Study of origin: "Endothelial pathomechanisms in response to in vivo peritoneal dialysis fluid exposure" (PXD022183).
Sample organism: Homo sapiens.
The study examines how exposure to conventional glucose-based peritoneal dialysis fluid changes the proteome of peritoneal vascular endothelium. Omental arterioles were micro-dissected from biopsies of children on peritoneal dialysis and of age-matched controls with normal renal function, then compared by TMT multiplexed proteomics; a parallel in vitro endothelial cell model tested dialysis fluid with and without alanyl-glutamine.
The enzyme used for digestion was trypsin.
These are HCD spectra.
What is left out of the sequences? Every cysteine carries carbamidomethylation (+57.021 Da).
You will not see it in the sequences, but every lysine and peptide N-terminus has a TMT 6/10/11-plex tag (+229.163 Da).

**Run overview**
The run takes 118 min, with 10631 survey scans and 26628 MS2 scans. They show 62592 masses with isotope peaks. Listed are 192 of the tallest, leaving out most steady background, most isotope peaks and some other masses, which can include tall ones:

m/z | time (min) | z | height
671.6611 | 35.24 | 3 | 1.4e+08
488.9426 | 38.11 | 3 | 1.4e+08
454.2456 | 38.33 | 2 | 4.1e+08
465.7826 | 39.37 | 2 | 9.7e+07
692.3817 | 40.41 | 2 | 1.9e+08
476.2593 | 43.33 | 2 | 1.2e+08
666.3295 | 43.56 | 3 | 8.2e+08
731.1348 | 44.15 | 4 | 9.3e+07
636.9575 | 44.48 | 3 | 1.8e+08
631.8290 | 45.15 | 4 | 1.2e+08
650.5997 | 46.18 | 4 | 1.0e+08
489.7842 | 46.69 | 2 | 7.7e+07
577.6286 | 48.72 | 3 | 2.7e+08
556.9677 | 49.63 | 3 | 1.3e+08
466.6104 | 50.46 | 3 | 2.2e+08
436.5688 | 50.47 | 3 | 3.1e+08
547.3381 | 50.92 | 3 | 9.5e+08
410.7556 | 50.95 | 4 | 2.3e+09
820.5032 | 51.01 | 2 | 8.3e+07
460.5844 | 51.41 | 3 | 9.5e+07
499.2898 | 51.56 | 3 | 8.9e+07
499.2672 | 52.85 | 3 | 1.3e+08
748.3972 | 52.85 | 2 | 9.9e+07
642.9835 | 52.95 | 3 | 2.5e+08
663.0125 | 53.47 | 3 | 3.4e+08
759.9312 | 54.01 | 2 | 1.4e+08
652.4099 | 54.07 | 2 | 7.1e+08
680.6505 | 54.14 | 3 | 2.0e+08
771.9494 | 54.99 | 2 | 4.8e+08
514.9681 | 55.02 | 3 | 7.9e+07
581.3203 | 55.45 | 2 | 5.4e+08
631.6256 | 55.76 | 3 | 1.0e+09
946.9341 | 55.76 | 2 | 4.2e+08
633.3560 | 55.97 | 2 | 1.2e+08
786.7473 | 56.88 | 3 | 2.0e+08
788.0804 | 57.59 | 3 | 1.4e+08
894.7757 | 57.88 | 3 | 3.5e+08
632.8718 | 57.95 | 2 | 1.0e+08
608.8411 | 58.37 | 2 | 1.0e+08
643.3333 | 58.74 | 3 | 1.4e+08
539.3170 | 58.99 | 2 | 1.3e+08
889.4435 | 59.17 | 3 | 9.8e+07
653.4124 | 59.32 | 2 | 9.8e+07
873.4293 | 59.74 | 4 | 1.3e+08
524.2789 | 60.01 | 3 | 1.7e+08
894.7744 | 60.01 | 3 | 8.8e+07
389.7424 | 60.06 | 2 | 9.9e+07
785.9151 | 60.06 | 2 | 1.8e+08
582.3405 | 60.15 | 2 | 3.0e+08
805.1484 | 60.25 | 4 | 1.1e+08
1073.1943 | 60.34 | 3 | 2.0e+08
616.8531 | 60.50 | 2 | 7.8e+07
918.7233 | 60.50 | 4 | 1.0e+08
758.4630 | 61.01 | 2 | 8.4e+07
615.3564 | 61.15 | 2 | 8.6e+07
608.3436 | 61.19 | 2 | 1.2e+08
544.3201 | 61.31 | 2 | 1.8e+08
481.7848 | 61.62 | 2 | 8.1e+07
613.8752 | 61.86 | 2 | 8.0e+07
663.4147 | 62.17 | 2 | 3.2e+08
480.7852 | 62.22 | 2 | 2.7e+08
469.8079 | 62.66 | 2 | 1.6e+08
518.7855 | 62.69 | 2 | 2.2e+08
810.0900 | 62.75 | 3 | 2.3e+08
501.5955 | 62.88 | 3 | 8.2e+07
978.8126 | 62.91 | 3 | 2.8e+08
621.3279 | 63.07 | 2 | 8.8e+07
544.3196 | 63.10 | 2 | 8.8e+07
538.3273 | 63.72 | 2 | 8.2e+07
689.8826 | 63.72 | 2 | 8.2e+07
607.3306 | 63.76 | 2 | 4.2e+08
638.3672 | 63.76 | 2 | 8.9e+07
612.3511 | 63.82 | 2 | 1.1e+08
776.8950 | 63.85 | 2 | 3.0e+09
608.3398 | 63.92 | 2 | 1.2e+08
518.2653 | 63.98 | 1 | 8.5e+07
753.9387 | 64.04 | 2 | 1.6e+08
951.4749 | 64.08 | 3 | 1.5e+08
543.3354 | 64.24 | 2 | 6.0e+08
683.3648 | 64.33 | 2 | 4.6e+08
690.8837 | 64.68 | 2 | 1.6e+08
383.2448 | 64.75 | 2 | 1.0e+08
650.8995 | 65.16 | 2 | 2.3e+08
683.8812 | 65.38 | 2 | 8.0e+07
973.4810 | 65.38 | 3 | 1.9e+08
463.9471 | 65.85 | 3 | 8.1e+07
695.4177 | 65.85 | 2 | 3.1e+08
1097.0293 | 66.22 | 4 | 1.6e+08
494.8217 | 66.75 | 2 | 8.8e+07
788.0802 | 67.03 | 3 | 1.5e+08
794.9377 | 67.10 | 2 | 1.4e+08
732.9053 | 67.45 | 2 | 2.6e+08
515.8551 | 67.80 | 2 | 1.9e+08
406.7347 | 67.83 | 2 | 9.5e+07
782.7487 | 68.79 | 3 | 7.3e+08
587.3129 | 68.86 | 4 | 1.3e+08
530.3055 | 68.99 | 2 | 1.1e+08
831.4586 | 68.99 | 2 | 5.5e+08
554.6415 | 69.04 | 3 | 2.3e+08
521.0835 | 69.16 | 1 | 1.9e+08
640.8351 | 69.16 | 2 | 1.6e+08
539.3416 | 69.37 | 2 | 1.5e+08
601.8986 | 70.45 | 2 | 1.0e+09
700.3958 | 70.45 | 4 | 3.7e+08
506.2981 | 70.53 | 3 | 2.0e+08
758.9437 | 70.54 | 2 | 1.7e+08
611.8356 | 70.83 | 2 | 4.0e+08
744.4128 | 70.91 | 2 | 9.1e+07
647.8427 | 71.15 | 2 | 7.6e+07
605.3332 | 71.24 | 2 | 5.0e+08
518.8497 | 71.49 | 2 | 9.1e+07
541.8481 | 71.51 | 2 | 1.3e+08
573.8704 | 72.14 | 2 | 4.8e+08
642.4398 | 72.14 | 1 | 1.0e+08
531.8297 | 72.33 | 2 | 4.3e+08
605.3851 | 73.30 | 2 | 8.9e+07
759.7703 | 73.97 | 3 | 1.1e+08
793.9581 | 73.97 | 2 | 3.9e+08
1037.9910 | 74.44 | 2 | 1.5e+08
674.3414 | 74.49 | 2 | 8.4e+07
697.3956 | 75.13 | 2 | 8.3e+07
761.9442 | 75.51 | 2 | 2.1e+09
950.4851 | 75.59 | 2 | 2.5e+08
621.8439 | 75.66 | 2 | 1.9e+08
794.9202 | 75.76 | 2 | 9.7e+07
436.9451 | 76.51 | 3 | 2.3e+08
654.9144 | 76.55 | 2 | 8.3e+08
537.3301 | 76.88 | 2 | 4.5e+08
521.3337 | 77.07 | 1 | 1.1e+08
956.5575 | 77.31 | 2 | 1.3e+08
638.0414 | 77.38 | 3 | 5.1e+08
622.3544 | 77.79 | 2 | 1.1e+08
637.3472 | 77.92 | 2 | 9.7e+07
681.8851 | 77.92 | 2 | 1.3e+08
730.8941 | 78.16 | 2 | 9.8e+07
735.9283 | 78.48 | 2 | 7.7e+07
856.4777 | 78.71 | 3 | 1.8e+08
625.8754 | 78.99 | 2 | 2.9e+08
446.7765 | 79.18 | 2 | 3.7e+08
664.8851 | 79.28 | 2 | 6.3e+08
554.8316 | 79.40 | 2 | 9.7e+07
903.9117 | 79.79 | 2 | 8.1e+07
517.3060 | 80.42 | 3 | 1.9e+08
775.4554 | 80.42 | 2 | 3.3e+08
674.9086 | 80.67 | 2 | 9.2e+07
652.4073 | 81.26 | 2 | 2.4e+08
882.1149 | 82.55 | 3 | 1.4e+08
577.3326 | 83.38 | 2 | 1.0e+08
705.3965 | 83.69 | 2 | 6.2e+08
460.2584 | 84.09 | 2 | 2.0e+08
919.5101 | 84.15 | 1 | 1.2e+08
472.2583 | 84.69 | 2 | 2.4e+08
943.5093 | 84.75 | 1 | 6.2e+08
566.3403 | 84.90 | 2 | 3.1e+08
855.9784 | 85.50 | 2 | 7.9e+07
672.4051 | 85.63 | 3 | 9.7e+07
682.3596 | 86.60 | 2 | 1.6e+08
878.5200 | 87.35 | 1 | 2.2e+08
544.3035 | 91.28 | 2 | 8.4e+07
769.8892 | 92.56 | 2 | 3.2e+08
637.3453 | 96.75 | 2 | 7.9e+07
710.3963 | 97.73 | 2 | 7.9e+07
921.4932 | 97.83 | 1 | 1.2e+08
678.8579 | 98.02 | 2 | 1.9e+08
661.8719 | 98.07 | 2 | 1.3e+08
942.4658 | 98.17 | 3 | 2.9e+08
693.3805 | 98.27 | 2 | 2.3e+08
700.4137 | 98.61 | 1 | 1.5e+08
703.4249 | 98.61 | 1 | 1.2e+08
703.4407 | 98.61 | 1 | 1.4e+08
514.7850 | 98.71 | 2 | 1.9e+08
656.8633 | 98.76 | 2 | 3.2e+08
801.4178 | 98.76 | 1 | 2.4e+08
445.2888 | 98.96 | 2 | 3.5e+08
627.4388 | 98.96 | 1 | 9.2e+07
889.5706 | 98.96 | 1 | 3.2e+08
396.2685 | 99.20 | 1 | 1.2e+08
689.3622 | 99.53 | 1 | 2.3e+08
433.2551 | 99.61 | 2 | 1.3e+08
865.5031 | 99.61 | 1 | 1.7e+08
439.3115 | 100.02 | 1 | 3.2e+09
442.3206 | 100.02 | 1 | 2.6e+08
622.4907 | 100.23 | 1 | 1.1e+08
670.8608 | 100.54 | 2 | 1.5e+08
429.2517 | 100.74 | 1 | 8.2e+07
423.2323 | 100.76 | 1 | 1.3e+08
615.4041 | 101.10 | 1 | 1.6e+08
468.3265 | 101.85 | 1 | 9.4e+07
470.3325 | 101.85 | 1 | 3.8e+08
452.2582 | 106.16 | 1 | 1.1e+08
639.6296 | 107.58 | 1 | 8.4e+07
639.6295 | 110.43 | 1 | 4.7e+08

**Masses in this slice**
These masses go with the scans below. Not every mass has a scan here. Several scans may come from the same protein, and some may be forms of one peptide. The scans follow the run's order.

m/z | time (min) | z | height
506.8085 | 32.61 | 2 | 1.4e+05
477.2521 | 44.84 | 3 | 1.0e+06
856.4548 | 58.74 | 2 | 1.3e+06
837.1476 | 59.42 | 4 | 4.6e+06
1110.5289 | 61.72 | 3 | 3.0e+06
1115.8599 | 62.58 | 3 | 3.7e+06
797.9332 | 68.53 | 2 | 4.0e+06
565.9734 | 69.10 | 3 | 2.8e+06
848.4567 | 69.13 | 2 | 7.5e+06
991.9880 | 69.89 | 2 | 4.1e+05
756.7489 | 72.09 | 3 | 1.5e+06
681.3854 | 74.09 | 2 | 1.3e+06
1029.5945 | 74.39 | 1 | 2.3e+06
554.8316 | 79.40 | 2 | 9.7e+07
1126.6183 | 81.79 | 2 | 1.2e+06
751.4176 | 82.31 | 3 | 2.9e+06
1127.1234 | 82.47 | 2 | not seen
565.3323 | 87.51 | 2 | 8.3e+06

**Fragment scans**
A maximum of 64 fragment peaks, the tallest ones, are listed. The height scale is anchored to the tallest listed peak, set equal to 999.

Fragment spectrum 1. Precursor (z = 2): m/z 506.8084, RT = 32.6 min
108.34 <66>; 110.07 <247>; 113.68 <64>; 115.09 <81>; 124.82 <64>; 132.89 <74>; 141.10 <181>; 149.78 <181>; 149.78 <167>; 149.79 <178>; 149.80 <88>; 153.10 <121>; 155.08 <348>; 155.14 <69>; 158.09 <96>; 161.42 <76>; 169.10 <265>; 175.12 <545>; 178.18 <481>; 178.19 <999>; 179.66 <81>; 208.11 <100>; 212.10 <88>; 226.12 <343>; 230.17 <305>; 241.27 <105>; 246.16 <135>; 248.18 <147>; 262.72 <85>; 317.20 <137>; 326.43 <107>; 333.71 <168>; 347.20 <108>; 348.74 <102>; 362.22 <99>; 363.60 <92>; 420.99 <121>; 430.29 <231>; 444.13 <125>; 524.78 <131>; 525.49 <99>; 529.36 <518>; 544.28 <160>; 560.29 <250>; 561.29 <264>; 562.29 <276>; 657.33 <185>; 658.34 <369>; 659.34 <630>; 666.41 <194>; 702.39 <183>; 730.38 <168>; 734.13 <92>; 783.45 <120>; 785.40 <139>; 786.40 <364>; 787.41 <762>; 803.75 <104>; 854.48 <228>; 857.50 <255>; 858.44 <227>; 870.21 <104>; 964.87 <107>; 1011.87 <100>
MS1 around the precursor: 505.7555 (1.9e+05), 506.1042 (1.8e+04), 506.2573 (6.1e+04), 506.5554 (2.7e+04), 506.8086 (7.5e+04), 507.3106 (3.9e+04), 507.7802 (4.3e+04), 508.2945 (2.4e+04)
Match: SLVHTAR
Estimated probability: 98%
Other contenders: none
Protein: Hormone-sensitive lipase (LIPE, Q05469)
Interpreted peaks:
* 175.12 = y1
* 246.16 = y2
* 347.20 = y3
* 317.20 = b1
* 430.29 = b2
* 529.36 = b3
* 666.41 = b4
* 333.71 = b4++
* 158.09 = y1-NH3
* 110.07 = imm(H)
* 230.17 = whole tag

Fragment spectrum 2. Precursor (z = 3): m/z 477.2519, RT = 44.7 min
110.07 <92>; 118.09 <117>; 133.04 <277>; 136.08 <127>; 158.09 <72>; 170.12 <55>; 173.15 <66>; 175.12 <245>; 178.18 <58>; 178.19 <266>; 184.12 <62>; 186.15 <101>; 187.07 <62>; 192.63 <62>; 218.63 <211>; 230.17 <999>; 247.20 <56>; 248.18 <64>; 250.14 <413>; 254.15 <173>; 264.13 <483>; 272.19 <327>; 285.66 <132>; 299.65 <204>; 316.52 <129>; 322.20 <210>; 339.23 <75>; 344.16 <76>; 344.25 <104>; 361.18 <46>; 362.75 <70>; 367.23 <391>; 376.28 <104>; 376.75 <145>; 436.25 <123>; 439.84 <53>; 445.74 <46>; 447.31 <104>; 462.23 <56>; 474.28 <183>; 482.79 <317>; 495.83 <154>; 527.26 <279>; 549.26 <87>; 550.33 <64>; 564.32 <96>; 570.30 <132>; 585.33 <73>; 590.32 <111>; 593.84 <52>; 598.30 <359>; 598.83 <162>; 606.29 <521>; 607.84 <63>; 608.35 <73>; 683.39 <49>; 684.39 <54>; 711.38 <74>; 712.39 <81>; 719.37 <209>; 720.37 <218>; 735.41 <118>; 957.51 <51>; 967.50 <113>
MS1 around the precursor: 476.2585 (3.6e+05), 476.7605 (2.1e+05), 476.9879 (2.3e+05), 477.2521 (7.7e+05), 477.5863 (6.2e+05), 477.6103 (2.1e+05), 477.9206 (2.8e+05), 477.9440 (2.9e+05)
Match: HCALLGSTGER
Estimated probability: 99%
Other contenders: none
Protein: Hormone-sensitive lipase (LIPE, Q05469)
Interpreted peaks:
* 175.12 = y1
* 361.18 = y3
* 462.23 = y4
* 549.26 = y5
* 606.29 = y6
* 719.37 = y7
* 367.23 = b1
* 184.12 = b1++
* 527.26 = b2
* 264.13 = b2++
* 598.30 = b3
* 299.65 = b3++
* 711.38 = b4
* 158.09 = y1-NH3
* 344.16 = y3-NH3
* 339.23 = a1
* 570.30 = a3
* 683.39 = a4
* 110.07 = imm(H)
* 133.04 = imm(C(cam))
* 230.17 = whole tag

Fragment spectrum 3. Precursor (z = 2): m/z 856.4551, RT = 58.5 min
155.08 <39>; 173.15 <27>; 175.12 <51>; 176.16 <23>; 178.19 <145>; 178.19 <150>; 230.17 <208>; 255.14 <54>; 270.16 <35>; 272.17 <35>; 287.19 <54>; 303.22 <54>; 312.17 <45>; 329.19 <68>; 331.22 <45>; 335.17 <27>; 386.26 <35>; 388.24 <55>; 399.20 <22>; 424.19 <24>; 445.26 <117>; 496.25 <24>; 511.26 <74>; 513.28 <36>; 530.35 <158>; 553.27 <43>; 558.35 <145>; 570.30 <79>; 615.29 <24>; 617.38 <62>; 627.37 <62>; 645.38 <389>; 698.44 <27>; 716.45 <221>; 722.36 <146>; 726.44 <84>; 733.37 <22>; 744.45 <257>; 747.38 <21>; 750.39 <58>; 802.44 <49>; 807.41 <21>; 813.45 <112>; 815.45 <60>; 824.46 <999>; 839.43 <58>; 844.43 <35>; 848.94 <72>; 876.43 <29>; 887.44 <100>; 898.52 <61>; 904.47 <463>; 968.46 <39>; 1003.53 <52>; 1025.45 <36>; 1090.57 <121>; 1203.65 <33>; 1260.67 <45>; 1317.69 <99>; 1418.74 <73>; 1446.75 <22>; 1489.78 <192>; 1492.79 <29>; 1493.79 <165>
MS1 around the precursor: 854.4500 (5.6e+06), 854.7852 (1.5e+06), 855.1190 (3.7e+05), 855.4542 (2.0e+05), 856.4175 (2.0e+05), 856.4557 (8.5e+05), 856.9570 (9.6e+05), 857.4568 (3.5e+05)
Match: TGGISVPGPM[Oxidation]GPSGPR
Estimated probability: 50%
Other contenders: TGGISVPGP[Oxidation]MGPSGPR 30%; TGGISVP[Oxidation]GPMGPSGPR 15%
These differ only in where the modification sits.
Protein: Collagen alpha-1(I) chain (COL1A1, P02452)
Interpreted peaks under the best match:
* 175.12 = y1
* 272.17 = y2
* 329.19 = y3
* 513.28 = y5
* 570.30 = y6
* 968.46 = y10
* 331.22 = b1
* 388.24 = b2
* 445.26 = b3
* 558.35 = b4
* 645.38 = b5
* 744.45 = b6
* 898.52 = b8
* 255.14 = y2-NH3
* 312.17 = y3-NH3
* 399.20 = y4-NH3
* 496.25 = y5-NH3
* 553.27 = y6-NH3
* 750.39 = y8-CH4SO
* 807.41 = y9-CH4SO
* 904.47 = y10-CH4SO
* 1003.53 = y11-CH4SO
* 1090.57 = y12-CH4SO
* 1203.65 = y13-CH4SO
* 1260.67 = y14-CH4SO
* 1317.69 = y15-CH4SO
* 627.37 = b5-H2O
* 726.44 = b6-H2O
* 303.22 = a1
* 530.35 = a4
* 617.38 = a5
* 716.45 = a6
* 824.46 = precursor-CH4SO++
* 230.17 = whole tag

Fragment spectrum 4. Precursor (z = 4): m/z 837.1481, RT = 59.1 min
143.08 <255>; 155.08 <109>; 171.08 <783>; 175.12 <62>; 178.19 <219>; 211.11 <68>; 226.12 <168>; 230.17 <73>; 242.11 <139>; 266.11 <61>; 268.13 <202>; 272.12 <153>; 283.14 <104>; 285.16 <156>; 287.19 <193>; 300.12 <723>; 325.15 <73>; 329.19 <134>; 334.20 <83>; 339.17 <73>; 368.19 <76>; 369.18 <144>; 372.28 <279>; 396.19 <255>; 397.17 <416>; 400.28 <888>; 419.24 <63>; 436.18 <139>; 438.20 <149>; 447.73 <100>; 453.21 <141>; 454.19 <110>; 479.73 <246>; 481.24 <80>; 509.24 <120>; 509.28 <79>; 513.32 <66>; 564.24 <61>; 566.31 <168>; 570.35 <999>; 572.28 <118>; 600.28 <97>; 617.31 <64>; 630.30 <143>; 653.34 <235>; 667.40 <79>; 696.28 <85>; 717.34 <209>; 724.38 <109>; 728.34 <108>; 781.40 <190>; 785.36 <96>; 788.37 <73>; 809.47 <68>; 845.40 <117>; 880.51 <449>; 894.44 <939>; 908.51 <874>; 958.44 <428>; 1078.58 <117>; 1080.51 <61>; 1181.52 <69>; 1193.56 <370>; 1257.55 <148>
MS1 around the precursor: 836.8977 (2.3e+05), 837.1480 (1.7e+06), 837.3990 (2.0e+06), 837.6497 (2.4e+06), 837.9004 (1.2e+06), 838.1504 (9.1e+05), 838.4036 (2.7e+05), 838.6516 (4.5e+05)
Match: GLP[Oxidation]GPP[Oxidation]GAP[Oxidation]GPQGFQGPP[Oxidation]GEP[Oxidation]GEP[Oxidation]GASGPM[Oxidation]GPR
Estimated probability: 35%
Other contenders: another sequence or form 65%
Protein: Collagen alpha-1(I) chain (COL1A1, P02452), if the peptide is right
Interpreted peaks:
* 175.12 = y1
* 329.19 = y3
* 630.30 = y6
* 717.34 = y7
* 788.37 = y8
* 845.40 = y9
* 958.44 = y10
* 479.73 = y10++
* 1257.55 = y13
* 287.19 = b1
* 400.28 = b2
* 513.32 = b3
* 570.35 = b4
* 667.40 = b5
* 908.51 = b8
* 1078.58 = b10
* 509.28 = y5-CH4SO
* 566.31 = y6-CH4SO
* 653.34 = y7-CH4SO
* 724.38 = y8-CH4SO
* 781.40 = y9-CH4SO
* 894.44 = y10-CH4SO
* 447.73 = y10-CH4SO++
* 1080.51 = y12-CH4SO
* 564.24 = y12-NH3++
* 1193.56 = y13-CH4SO
* 372.28 = a2
* 880.51 = a8
* 242.11 = int(P[Oxidation]GA)
* 268.13 = int(P[Oxidation]GP)
* 283.14 = int(GPQ)
* 300.12 = int(P[Oxidation]GE)
* 325.15 = int(GPP[Oxidation]G)
* 339.17 = int(PP[Oxidation]GA)
* 396.19 = int(P[Oxidation]GPQ)
* 397.17 = int(PP[Oxidation]GE)
* 438.20 = int(P[Oxidation]GPP[Oxidation]G)
* 453.21 = int(P[Oxidation]GPQG)
* 509.24 = int(P[Oxidation]GPP[Oxidation]GA)
* 600.28 = int(P[Oxidation]GPQGF)
* 230.17 = whole tag

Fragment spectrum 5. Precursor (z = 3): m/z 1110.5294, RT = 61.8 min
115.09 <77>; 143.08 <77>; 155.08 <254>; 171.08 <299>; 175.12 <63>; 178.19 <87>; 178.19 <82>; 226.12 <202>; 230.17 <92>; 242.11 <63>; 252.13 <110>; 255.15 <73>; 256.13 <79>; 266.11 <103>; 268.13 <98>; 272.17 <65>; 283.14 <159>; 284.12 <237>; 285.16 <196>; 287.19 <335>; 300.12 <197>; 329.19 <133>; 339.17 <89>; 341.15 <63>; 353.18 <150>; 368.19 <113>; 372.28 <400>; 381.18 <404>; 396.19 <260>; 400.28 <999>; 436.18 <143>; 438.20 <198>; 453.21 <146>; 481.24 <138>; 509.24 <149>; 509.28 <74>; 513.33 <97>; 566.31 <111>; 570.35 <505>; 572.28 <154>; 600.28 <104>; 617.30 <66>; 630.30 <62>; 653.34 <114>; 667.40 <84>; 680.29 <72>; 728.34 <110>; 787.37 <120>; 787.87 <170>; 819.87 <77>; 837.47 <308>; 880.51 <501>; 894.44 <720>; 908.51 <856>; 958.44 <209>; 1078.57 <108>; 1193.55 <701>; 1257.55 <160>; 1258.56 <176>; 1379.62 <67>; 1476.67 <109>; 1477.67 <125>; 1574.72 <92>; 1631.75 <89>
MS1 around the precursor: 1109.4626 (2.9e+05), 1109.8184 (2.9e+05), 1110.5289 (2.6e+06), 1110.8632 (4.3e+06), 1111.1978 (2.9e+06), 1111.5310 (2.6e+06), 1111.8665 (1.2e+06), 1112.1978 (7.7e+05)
Match: GLP[Oxidation]GPP[Oxidation]GAP[Oxidation]GPQGFQGPPGEP[Oxidation]GEP[Oxidation]GASGPM[Oxidation]GPR
Estimated probability: 25%
Other contenders: GLP[Oxidation]GPP[Oxidation]GAP[Oxidation]GPQGFQGPPGEP[Oxidation]GEP[Oxidation]GASGP[Oxidation]MGPR 10%; another sequence or form 65%
These differ only in where the modification sits.
Protein: Collagen alpha-1(I) chain (COL1A1, P02452), if the peptide is right
Interpreted peaks under the best match:
* 175.12 = y1
* 272.17 = y2
* 329.19 = y3
* 630.30 = y6
* 958.44 = y10
* 1257.55 = y13
* 287.19 = b1
* 400.28 = b2
* 513.33 = b3
* 570.35 = b4
* 667.40 = b5
* 837.47 = b7
* 908.51 = b8
* 1078.57 = b10
* 255.15 = y2-NH3
* 509.28 = y5-CH4SO
* 566.31 = y6-CH4SO
* 653.34 = y7-CH4SO
* 894.44 = y10-CH4SO
* 1193.55 = y13-CH4SO
* 1379.62 = y15-CH4SO
* 1476.67 = y16-CH4SO
* 372.28 = a2
* 880.51 = a8
* 242.11 = int(P[Oxidation]GA)
* 252.13 = int(GPP)
* 266.11 = int(PGE-H2O)
* 268.13 = int(P[Oxidation]GP)
* 283.14 = int(GPQ)
* 284.12 = int(PGE)
* 300.12 = int(GEP[Oxidation])
* 339.17 = int(PP[Oxidation]GA)
* 381.18 = int(P[Oxidation]GPP[Oxidation])
* 396.19 = int(P[Oxidation]GPQ)
* 438.20 = int(P[Oxidation]GPP[Oxidation]G)
* 453.21 = int(P[Oxidation]GPQG)
* 509.24 = int(P[Oxidation]GPP[Oxidation]GA)
* 600.28 = int(P[Oxidation]GPQGF)
* 230.17 = whole tag
* 1258.56 = y13 iso1
* 1477.67 = y16-CH4SO iso1

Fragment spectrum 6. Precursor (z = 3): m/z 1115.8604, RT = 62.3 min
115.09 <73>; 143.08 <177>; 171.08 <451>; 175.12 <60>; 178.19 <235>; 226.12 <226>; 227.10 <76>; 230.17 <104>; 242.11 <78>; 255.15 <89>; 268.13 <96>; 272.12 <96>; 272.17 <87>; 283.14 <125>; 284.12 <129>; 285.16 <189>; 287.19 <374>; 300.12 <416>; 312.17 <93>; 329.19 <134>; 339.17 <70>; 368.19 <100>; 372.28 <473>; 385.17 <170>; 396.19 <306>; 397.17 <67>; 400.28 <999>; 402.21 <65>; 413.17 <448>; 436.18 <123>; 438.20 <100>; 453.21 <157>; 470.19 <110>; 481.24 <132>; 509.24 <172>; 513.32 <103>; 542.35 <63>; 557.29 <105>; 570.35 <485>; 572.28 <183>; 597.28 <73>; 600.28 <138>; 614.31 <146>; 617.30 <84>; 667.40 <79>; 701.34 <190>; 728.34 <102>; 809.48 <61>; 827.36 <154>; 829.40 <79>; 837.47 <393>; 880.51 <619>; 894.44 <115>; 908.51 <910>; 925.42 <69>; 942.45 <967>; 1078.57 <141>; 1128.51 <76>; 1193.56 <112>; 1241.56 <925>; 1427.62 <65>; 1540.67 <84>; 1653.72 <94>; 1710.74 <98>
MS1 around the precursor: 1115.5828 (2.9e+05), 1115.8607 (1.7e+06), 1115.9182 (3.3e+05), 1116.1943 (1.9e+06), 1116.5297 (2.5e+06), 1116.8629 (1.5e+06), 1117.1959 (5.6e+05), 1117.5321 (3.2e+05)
Match: GLP[Oxidation]GPP[Oxidation]GAP[Oxidation]GPQGFQGP[Oxidation]P[Oxidation]GEP[Oxidation]GEP[Oxidation]GASGPMGPR
Estimated probability: 75%
Other contenders: another sequence or form 25%
Protein: Collagen alpha-1(I) chain (COL1A1, P02452), if the peptide is right
Interpreted peaks:
* 175.12 = y1
* 272.17 = y2
* 329.19 = y3
* 557.29 = y5
* 614.31 = y6
* 701.34 = y7
* 829.40 = y9
* 942.45 = y10
* 1128.51 = y12
* 1241.56 = y13
* 1427.62 = y15
* 1540.67 = y16
* 1653.72 = y17
* 827.36 = y17++
* 1710.74 = y18
* 287.19 = b1
* 400.28 = b2
* 513.32 = b3
* 570.35 = b4
* 667.40 = b5
* 837.47 = b7
* 908.51 = b8
* 1078.57 = b10
* 255.15 = y2-NH3
* 312.17 = y3-NH3
* 597.28 = y6-NH3
* 925.42 = y10-NH3
* 372.28 = a2
* 542.35 = a4
* 809.48 = a7
* 880.51 = a8
* 143.08 = int(P[Oxidation]G-CO)
* 171.08 = int(P[Oxidation]G)
* 226.12 = int(PQ)
* 227.10 = int(P[Oxidation]P[Oxidation])
* 242.11 = int(P[Oxidation]GA)
* 268.13 = int(P[Oxidation]GP)
* 283.14 = int(GPQ)
* 284.12 = int(GP[Oxidation]P[Oxidation])
* 300.12 = int(P[Oxidation]GE)
* 339.17 = int(PP[Oxidation]GA)
* 396.19 = int(P[Oxidation]GPQ)
* 413.17 = int(P[Oxidation]P[Oxidation]GE)
* 438.20 = int(P[Oxidation]GPP[Oxidation]G)
* 453.21 = int(P[Oxidation]GPQG)
* 470.19 = int(P[Oxidation]GEP[Oxidation]G)
* 509.24 = int(P[Oxidation]GPP[Oxidation]GA)
* 600.28 = int(P[Oxidation]GPQGF)
* 230.17 = whole tag

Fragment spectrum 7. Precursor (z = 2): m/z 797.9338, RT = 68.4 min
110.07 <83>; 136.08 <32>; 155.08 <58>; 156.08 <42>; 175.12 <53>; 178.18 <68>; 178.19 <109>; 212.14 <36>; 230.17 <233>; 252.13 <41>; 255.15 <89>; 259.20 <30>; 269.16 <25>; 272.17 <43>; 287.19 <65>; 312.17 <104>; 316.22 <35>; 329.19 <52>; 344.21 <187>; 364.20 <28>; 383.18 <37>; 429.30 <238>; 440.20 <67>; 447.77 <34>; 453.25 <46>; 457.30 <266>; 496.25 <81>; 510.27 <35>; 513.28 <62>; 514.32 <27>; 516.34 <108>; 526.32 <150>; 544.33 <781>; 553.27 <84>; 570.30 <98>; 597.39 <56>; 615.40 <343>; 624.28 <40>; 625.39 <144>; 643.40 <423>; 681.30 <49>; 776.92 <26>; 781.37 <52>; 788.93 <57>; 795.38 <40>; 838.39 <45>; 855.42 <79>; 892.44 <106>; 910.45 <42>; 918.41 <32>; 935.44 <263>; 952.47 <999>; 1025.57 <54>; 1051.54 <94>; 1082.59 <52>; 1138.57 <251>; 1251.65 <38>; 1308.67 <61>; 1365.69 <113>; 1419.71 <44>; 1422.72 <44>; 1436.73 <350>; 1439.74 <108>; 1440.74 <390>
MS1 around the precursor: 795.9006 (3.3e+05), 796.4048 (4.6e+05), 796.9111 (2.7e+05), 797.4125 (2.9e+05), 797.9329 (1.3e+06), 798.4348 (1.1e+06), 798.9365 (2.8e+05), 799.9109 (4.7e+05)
Match: GGISVPGPMGPSGPR
Estimated probability: 99%
Other contenders: none
Protein: Collagen alpha-1(I) chain (COL1A1, P02452)
Interpreted peaks:
* 175.12 = y1
* 272.17 = y2
* 329.19 = y3
* 513.28 = y5
* 570.30 = y6
* 855.42 = y9
* 952.47 = y10
* 1051.54 = y11
* 1138.57 = y12
* 1251.65 = y13
* 1308.67 = y14
* 287.19 = b1
* 344.21 = b2
* 457.30 = b3
* 544.33 = b4
* 643.40 = b5
* 1025.57 = b9
* 1082.59 = b10
* 255.15 = y2-NH3
* 312.17 = y3-NH3
* 496.25 = y5-NH3
* 553.27 = y6-NH3
* 781.37 = y8-NH3
* 838.39 = y9-NH3
* 935.44 = y10-NH3
* 526.32 = b4-H2O
* 625.39 = b5-H2O
* 259.20 = a1
* 316.22 = a2
* 429.30 = a3
* 516.34 = a4
* 615.40 = a5
* 788.93 = precursor-H2O++
* 155.08 = int(PG)
* 252.13 = int(PGP)
* 383.18 = int(PGPM)
* 440.20 = int(PGPMG)
* 230.17 = whole tag

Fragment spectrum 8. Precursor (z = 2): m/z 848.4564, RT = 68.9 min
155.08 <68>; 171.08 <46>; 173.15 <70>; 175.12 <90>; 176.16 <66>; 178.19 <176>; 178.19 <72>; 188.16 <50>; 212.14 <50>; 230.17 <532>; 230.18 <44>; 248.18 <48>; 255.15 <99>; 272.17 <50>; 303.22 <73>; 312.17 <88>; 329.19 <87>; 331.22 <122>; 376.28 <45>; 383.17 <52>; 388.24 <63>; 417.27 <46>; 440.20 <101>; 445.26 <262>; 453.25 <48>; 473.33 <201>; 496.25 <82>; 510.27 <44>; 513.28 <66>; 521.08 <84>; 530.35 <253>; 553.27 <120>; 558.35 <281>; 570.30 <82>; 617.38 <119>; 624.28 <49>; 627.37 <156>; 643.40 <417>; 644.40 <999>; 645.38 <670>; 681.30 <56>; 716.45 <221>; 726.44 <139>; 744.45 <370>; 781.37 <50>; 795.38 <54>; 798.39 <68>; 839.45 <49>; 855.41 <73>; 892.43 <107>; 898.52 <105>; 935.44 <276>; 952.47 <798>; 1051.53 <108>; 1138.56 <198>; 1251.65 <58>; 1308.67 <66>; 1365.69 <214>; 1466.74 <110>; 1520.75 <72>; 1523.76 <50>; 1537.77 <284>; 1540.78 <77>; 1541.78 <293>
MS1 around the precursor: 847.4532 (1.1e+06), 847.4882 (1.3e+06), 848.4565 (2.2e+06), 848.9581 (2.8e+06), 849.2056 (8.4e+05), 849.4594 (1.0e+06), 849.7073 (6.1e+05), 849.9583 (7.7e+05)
Compared with scan 7, this peptide measures about 101.05 Da heavier. Shared peaks include that scan's y5, y6, y9, y10, y11, y12, y13 and y14. Moved by the same mass: scan 7's b1 to 388.24 (b2 here), b2 to 445.26 (b3 here), b3 to 558.35 (b4 here), b4 to 645.38 (b5 here), b5 to 744.45 (b6 here).
Match: TGGISVPGPMGPSGPR
Estimated probability: 99%
Other contenders: none
Protein: Collagen alpha-1(I) chain (COL1A1, P02452)
Interpreted peaks:
* 175.12 = y1
* 272.17 = y2
* 329.19 = y3
* 513.28 = y5
* 570.30 = y6
* 798.39 = y8
* 855.41 = y9
* 952.47 = y10
* 1051.53 = y11
* 1138.56 = y12
* 1251.65 = y13
* 1308.67 = y14
* 1365.69 = y15
* 331.22 = b1
* 388.24 = b2
* 445.26 = b3
* 558.35 = b4
* 645.38 = b5
* 744.45 = b6
* 898.52 = b8
* 255.15 = y2-NH3
* 312.17 = y3-NH3
* 496.25 = y5-NH3
* 553.27 = y6-NH3
* 781.37 = y8-NH3
* 935.44 = y10-NH3
* 627.37 = b5-H2O
* 726.44 = b6-H2O
* 303.22 = a1
* 417.27 = a3
* 530.35 = a4
* 617.38 = a5
* 716.45 = a6
* 839.45 = precursor-H2O++
* 155.08 = int(PG)
* 383.17 = int(PGPM)
* 440.20 = int(PGPMG)
* 230.17 = whole tag

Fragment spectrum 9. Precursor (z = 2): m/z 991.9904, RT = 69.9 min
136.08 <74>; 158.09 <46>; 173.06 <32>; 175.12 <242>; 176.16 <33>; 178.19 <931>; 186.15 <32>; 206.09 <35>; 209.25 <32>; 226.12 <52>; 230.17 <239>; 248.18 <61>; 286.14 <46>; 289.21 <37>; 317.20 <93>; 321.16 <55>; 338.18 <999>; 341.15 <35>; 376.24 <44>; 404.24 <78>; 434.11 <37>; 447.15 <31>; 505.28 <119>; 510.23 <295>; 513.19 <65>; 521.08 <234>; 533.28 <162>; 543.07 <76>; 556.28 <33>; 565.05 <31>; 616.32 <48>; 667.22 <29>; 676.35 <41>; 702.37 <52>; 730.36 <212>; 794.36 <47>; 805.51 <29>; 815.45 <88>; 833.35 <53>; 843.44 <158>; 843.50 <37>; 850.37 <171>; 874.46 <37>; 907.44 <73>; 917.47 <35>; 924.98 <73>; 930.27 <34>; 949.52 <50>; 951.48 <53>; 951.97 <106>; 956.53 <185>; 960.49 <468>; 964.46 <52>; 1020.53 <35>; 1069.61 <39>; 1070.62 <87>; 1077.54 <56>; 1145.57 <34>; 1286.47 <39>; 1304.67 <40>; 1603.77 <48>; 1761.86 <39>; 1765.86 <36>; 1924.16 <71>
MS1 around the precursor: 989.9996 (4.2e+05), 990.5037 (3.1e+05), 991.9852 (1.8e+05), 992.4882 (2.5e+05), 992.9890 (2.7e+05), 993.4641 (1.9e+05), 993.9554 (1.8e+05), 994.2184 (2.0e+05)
Match: SSEM[Oxidation]NILIPQDGDYR
Estimated probability: 99%
Other contenders: none
Protein: Adenylyl cyclase-associated protein 2 (CAP2, P40123)
Interpreted peaks:
* 175.12 = y1
* 338.18 = y2
* 510.23 = y4
* 850.37 = y7
* 317.20 = b1
* 404.24 = b2
* 533.28 = b3
* 794.36 = b5
* 907.44 = b6
* 1020.53 = b7
* 158.09 = y1-NH3
* 321.16 = y2-NH3
* 833.35 = y7-NH3
* 616.32 = b4-CH4SO
* 730.36 = b5-CH4SO
* 843.44 = b6-CH4SO
* 956.53 = b7-CH4SO
* 1069.61 = b8-CH4SO
* 289.21 = a1
* 376.24 = a2
* 505.28 = a3
* 341.15 = int(PQD)
* 513.19 = int(PQDGD)
* 136.08 = imm(Y)
* 230.17 = whole tag

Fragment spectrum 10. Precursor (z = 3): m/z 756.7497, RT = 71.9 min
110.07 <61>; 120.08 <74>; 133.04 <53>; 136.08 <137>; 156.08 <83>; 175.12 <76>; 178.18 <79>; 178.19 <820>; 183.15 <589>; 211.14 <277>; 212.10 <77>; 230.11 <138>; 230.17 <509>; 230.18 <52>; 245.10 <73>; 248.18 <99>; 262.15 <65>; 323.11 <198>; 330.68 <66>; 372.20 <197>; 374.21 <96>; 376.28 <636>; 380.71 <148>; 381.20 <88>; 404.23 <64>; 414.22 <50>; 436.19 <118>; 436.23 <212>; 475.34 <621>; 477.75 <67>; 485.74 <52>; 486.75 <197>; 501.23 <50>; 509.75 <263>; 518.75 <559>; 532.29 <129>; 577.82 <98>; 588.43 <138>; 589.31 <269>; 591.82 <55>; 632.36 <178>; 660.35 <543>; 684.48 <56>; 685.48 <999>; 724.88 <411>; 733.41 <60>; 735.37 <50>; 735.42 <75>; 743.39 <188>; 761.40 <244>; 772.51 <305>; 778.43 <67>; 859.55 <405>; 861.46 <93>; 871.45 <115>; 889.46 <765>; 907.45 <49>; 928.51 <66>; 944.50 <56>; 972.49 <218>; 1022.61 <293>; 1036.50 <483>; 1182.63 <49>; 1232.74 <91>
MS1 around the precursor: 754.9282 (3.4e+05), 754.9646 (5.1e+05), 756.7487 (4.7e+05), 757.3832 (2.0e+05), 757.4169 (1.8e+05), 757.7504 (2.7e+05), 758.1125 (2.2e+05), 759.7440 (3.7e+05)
Match: SSQGATQM[Oxidation]PLYSSPIVK
Estimated probability: 99%
Other contenders: none
Protein: Hormone-sensitive lipase (LIPE, Q05469)
Interpreted peaks:
* 376.28 = y1
* 475.34 = y2
* 588.43 = y3
* 685.48 = y4
* 772.51 = y5
* 859.55 = y6
* 1022.61 = y7
* 1232.74 = y9
* 404.23 = b2
* 532.29 = b3
* 589.31 = b4
* 660.35 = b5
* 761.40 = b6
* 889.46 = b7
* 1036.50 = b8
* 743.39 = b6-H2O
* 871.45 = b7-H2O
* 972.49 = b8-CH4SO
* 1182.63 = b10-CH4SO
* 632.36 = a5
* 733.41 = a6
* 861.46 = a7
* 735.42 = precursor-CH4SO+++
* 183.15 = int(PL-CO)
* 211.14 = int(PL)
* 212.10 = int(TQ-H2O)
* 230.11 = int(TQ)
* 245.10 = int(M[Oxidation]P)
* 374.21 = int(PLY)
* 136.08 = imm(Y)
* 230.17 = whole tag

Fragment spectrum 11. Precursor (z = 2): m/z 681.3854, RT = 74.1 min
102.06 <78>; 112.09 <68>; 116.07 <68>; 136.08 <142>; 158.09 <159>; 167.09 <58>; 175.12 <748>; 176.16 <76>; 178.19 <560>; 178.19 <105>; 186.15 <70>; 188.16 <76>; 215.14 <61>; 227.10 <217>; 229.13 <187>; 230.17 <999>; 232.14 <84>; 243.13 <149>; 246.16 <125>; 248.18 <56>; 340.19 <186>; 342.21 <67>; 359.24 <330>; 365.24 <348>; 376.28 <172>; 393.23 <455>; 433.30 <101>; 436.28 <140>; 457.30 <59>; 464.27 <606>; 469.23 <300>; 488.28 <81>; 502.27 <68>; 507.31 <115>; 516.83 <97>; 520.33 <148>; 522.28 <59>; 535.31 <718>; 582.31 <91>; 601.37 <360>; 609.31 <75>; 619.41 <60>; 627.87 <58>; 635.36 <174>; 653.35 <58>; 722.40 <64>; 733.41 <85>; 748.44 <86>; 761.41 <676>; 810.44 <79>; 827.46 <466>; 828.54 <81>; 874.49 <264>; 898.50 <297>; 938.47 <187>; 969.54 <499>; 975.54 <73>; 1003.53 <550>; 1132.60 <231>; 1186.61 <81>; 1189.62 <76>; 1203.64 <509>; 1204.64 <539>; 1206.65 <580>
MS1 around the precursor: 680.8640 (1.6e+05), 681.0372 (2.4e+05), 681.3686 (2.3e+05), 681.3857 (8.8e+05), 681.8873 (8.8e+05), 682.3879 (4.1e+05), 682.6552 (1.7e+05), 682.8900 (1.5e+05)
Match: YAAPELEIAR
Estimated probability: 99%
Other contenders: none
Protein: Serine incorporator 5 (SERINC5, Q86VE9)
Interpreted peaks:
* 175.12 = y1
* 246.16 = y2
* 359.24 = y3
* 488.28 = y4
* 601.37 = y5
* 827.46 = y7
* 898.50 = y8
* 969.54 = y9
* 393.23 = b1
* 464.27 = b2
* 535.31 = b3
* 761.41 = b5
* 874.49 = b6
* 1003.53 = b7
* 158.09 = y1-NH3
* 229.13 = y2-NH3
* 342.21 = y3-NH3
* 810.44 = y7-NH3
* 365.24 = a1
* 436.28 = a2
* 507.31 = a3
* 733.41 = a5
* 975.54 = a7
* 215.14 = int(EL-CO)
* 227.10 = int(PE)
* 243.13 = int(EL)
* 340.19 = int(PEL)
* 469.23 = int(PELE)
* 582.31 = int(PELEI)
* 653.35 = int(PELEIA)
* 102.06 = imm(E)
* 112.09 = imm(R-NH3)
* 136.08 = imm(Y)
* 230.17 = whole tag

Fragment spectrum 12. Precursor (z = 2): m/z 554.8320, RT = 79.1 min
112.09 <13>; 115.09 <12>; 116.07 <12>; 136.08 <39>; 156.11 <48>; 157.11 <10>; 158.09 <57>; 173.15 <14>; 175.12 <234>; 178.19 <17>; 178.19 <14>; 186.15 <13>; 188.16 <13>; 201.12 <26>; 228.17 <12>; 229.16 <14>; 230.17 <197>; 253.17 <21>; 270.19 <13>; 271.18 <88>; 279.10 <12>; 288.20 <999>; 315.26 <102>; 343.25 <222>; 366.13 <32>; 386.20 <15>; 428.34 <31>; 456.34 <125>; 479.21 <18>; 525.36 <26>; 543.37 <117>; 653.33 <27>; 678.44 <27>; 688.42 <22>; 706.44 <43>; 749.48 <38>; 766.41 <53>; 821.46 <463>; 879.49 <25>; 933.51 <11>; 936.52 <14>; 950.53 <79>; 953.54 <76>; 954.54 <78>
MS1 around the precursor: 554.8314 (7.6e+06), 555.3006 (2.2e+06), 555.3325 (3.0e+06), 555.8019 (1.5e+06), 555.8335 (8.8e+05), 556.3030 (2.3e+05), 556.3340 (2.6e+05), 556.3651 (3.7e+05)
Match: LISYDLR
Estimated probability: 99%
Other contenders: none
Protein: Hormone-sensitive lipase (LIPE, Q05469)
Interpreted peaks:
* 175.12 = y1
* 288.20 = y2
* 653.33 = y5
* 766.41 = y6
* 343.25 = b1
* 456.34 = b2
* 543.37 = b3
* 706.44 = b4
* 821.46 = b5
* 157.11 = y1-H2O
* 158.09 = y1-NH3
* 270.19 = y2-H2O
* 271.18 = y2-NH3
* 386.20 = y3-NH3
* 525.36 = b3-H2O
* 688.42 = b4-H2O
* 315.26 = a1
* 428.34 = a2
* 678.44 = a4
* 201.12 = int(IS)
* 279.10 = int(YD)
* 366.13 = int(SYD)
* 479.21 = int(ISYD)
* 112.09 = imm(R-NH3)
* 136.08 = imm(Y)
* 230.17 = whole tag

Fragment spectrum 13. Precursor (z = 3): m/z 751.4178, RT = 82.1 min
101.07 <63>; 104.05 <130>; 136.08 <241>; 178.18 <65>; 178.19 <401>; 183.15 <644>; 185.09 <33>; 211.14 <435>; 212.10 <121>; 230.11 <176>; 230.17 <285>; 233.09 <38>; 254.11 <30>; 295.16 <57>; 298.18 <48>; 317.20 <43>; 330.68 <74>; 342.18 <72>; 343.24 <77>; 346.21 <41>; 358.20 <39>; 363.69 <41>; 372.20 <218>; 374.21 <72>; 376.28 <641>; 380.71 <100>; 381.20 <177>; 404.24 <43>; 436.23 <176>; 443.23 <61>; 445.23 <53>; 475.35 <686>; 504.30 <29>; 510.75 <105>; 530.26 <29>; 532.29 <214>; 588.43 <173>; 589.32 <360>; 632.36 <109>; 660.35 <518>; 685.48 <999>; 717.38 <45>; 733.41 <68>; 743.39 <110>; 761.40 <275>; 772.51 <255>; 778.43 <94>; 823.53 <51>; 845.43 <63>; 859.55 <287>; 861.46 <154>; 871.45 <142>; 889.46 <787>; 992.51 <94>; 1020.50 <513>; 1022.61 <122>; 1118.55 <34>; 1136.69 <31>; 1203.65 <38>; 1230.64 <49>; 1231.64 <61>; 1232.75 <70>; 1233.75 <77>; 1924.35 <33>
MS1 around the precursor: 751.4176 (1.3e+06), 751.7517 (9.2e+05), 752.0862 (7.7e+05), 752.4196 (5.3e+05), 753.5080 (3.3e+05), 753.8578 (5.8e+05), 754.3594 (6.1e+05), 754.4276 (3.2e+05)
Against scan 10, the neutral mass is about 16.00 Da lighter. The peaks in common include that scan's y1, y2, y3, y4, y5, y6, y7 and y9. Shifted by that mass: that scan's b8 to 1020.50.
Match: SSQGATQMPLYSSPIVK
Estimated probability: 99%
Other contenders: none
Protein: Hormone-sensitive lipase (LIPE, Q05469)
Interpreted peaks:
* 376.28 = y1
* 475.35 = y2
* 588.43 = y3
* 685.48 = y4
* 343.24 = y4++
* 772.51 = y5
* 859.55 = y6
* 1022.61 = y7
* 1232.75 = y9
* 317.20 = b1
* 404.24 = b2
* 532.29 = b3
* 589.32 = b4
* 660.35 = b5
* 761.40 = b6
* 889.46 = b7
* 1020.50 = b8
* 1230.64 = b10
* 743.39 = b6-H2O
* 871.45 = b7-H2O
* 504.30 = a3
* 632.36 = a5
* 733.41 = a6
* 861.46 = a7
* 992.51 = a8
* 183.15 = int(PL-CO)
* 185.09 = int(SP)
* 211.14 = int(PL)
* 212.10 = int(TQ-H2O)
* 230.11 = int(TQ)
* 298.18 = int(SPI)
* 342.18 = int(MPL)
* 374.21 = int(PLY)
* 101.07 = imm(Q)
* 104.05 = imm(M)
* 136.08 = imm(Y)
* 230.17 = whole tag
* 1231.64 = b10 iso1
* 1233.75 = y9 iso1

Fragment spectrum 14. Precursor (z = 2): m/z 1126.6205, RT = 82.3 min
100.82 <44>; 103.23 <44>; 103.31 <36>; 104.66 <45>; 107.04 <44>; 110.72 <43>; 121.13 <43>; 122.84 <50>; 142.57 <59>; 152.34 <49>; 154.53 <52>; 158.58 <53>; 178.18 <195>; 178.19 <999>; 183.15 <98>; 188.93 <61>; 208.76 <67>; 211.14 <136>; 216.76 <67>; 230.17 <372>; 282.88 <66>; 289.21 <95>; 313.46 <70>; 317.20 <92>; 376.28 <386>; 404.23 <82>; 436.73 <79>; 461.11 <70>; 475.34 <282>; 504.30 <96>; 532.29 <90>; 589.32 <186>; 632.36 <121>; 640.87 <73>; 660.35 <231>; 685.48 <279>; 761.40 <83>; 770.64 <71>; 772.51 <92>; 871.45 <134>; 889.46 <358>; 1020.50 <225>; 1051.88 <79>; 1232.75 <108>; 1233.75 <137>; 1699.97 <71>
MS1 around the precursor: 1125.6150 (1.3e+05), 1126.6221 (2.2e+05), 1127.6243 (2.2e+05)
The same neutral mass as scan 13, in a different charge state and at about the same time. Recurring here: scan 13's b6, b7, b8, y1, y2, y4, y5 and y9.
Match: SSQGATQMPLYSSPIVK
Estimated probability: 99%
Other contenders: none
Protein: Hormone-sensitive lipase (LIPE, Q05469)
Interpreted peaks:
* 376.28 = y1
* 475.34 = y2
* 685.48 = y4
* 772.51 = y5
* 1232.75 = y9
* 317.20 = b1
* 404.23 = b2
* 532.29 = b3
* 589.32 = b4
* 660.35 = b5
* 761.40 = b6
* 889.46 = b7
* 1020.50 = b8
* 871.45 = b7-H2O
* 289.21 = a1
* 504.30 = a3
* 632.36 = a5
* 183.15 = int(PL-CO)
* 211.14 = int(PL)
* 230.17 = whole tag
* 1233.75 = y9 iso1

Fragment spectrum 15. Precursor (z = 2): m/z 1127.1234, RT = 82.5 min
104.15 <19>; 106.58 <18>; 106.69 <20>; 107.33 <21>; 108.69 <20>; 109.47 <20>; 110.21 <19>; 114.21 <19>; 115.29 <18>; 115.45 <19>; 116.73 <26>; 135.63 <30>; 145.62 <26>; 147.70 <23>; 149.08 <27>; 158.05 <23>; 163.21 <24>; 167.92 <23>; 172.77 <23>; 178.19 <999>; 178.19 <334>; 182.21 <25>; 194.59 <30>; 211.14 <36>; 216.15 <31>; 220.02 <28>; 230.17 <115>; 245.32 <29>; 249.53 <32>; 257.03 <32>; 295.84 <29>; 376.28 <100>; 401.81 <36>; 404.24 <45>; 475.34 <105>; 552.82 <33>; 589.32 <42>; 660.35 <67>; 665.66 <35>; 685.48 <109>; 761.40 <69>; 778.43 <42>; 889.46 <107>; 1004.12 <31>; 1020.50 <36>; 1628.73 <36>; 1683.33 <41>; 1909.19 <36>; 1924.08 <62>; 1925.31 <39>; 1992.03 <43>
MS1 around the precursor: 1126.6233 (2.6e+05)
Match: SSQGATQMPLYSSPIVK via the M+1 peak
Estimated probability: 99%
Other contenders: none
Protein: Hormone-sensitive lipase (LIPE, Q05469)
Interpreted peaks:
* 376.28 = y1
* 475.34 = y2
* 685.48 = y4
* 404.24 = b2
* 589.32 = b4
* 660.35 = b5
* 761.40 = b6
* 889.46 = b7
* 1020.50 = b8
* 230.17 = whole tag

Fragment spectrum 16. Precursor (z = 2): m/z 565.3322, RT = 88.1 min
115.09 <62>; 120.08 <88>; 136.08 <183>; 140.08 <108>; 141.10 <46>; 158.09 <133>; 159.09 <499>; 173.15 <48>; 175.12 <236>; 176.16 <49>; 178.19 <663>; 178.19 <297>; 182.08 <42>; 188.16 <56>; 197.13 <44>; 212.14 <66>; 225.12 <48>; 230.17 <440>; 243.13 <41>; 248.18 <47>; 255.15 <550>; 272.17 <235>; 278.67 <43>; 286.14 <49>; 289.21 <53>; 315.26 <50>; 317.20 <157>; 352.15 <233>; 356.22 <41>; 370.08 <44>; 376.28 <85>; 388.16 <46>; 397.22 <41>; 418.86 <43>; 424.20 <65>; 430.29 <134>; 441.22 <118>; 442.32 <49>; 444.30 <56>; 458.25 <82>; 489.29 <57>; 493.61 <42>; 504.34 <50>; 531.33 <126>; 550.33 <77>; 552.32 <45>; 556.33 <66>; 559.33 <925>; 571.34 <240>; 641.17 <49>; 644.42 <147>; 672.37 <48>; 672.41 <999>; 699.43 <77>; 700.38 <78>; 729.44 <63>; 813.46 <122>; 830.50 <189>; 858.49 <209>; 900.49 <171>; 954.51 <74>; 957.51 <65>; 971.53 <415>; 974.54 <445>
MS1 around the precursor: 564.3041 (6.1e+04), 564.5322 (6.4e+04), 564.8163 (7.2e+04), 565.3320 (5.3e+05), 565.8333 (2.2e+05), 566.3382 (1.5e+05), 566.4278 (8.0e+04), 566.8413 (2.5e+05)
Match: SLELWPR
Estimated probability: 99%
Other contenders: none
Protein: Hormone-sensitive lipase (LIPE, Q05469)
Interpreted peaks:
* 175.12 = y1
* 272.17 = y2
* 458.25 = y3
* 571.34 = y4
* 700.38 = y5
* 813.46 = y6
* 317.20 = b1
* 430.29 = b2
* 559.33 = b3
* 672.41 = b4
* 858.49 = b5
* 158.09 = y1-NH3
* 255.15 = y2-NH3
* 441.22 = y3-NH3
* 289.21 = a1
* 531.33 = a3
* 644.42 = a4
* 830.50 = a5
* 556.33 = precursor-H2O++
* 225.12 = int(LE-H2O)
* 243.13 = int(LE)
* 356.22 = int(LEL)
* 397.22 = int(LWP)
* 159.09 = imm(W)
* 230.17 = whole tag

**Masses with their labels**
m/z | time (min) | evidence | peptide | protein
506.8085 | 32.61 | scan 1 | SLVHTAR | LIPE
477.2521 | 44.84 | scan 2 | HCALLGSTGER | LIPE
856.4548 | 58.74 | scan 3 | TGGISVPGPM[Oxidation]GPSGPR (site uncertain) | COL1A1
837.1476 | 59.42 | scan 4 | GLP[Oxidation]GPP[Oxidation]GAP[Oxidation]GPQGFQGPP[Oxidation]GEP[Oxidation]GEP[Oxidation]GASGPM[Oxidation]GPR (only a guess) | COL1A1, if the peptide is right
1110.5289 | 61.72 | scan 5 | GLP[Oxidation]GPP[Oxidation]GAP[Oxidation]GPQGFQGPPGEP[Oxidation]GEP[Oxidation]GASGPM[Oxidation]GPR (only a guess) | COL1A1, if the peptide is right
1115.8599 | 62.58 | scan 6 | GLP[Oxidation]GPP[Oxidation]GAP[Oxidation]GPQGFQGP[Oxidation]P[Oxidation]GEP[Oxidation]GEP[Oxidation]GASGPMGPR (uncertain) | COL1A1, if the peptide is right
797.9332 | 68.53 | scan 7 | GGISVPGPMGPSGPR | COL1A1
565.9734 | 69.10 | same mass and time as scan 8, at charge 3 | TGGISVPGPMGPSGPR | COL1A1
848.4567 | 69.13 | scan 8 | TGGISVPGPMGPSGPR | COL1A1
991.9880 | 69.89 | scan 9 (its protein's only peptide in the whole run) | SSEM[Oxidation]NILIPQDGDYR | CAP2 (rests on one peptide)
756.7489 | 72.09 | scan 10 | SSQGATQM[Oxidation]PLYSSPIVK | LIPE
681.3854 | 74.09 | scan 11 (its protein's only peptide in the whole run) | YAAPELEIAR | SERINC5 (rests on one peptide)
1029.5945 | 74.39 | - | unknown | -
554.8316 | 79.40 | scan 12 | LISYDLR | LIPE
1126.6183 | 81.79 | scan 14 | SSQGATQMPLYSSPIVK | LIPE
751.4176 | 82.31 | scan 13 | SSQGATQMPLYSSPIVK | LIPE
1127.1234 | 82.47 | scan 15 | SSQGATQMPLYSSPIVK via the M+1 peak | LIPE
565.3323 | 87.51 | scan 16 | SLELWPR | LIPE

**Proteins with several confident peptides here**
- Scans 1, 2, 10, 12, 13, 14, 15 and 16: 5 peptides of Hormone-sensitive lipase (LIPE, Q05469). These scans cover residues 375-381, 605-611, 630-636, 708-718 and 950-966 of its 1076 residues.
- Scans 3, 7 and 8: 2 peptides of Collagen alpha-1(I) chain (COL1A1, P02452). These scans cover residues 172-187 of its 1464 residues. Scans 4, 5 and 6 may belong here too.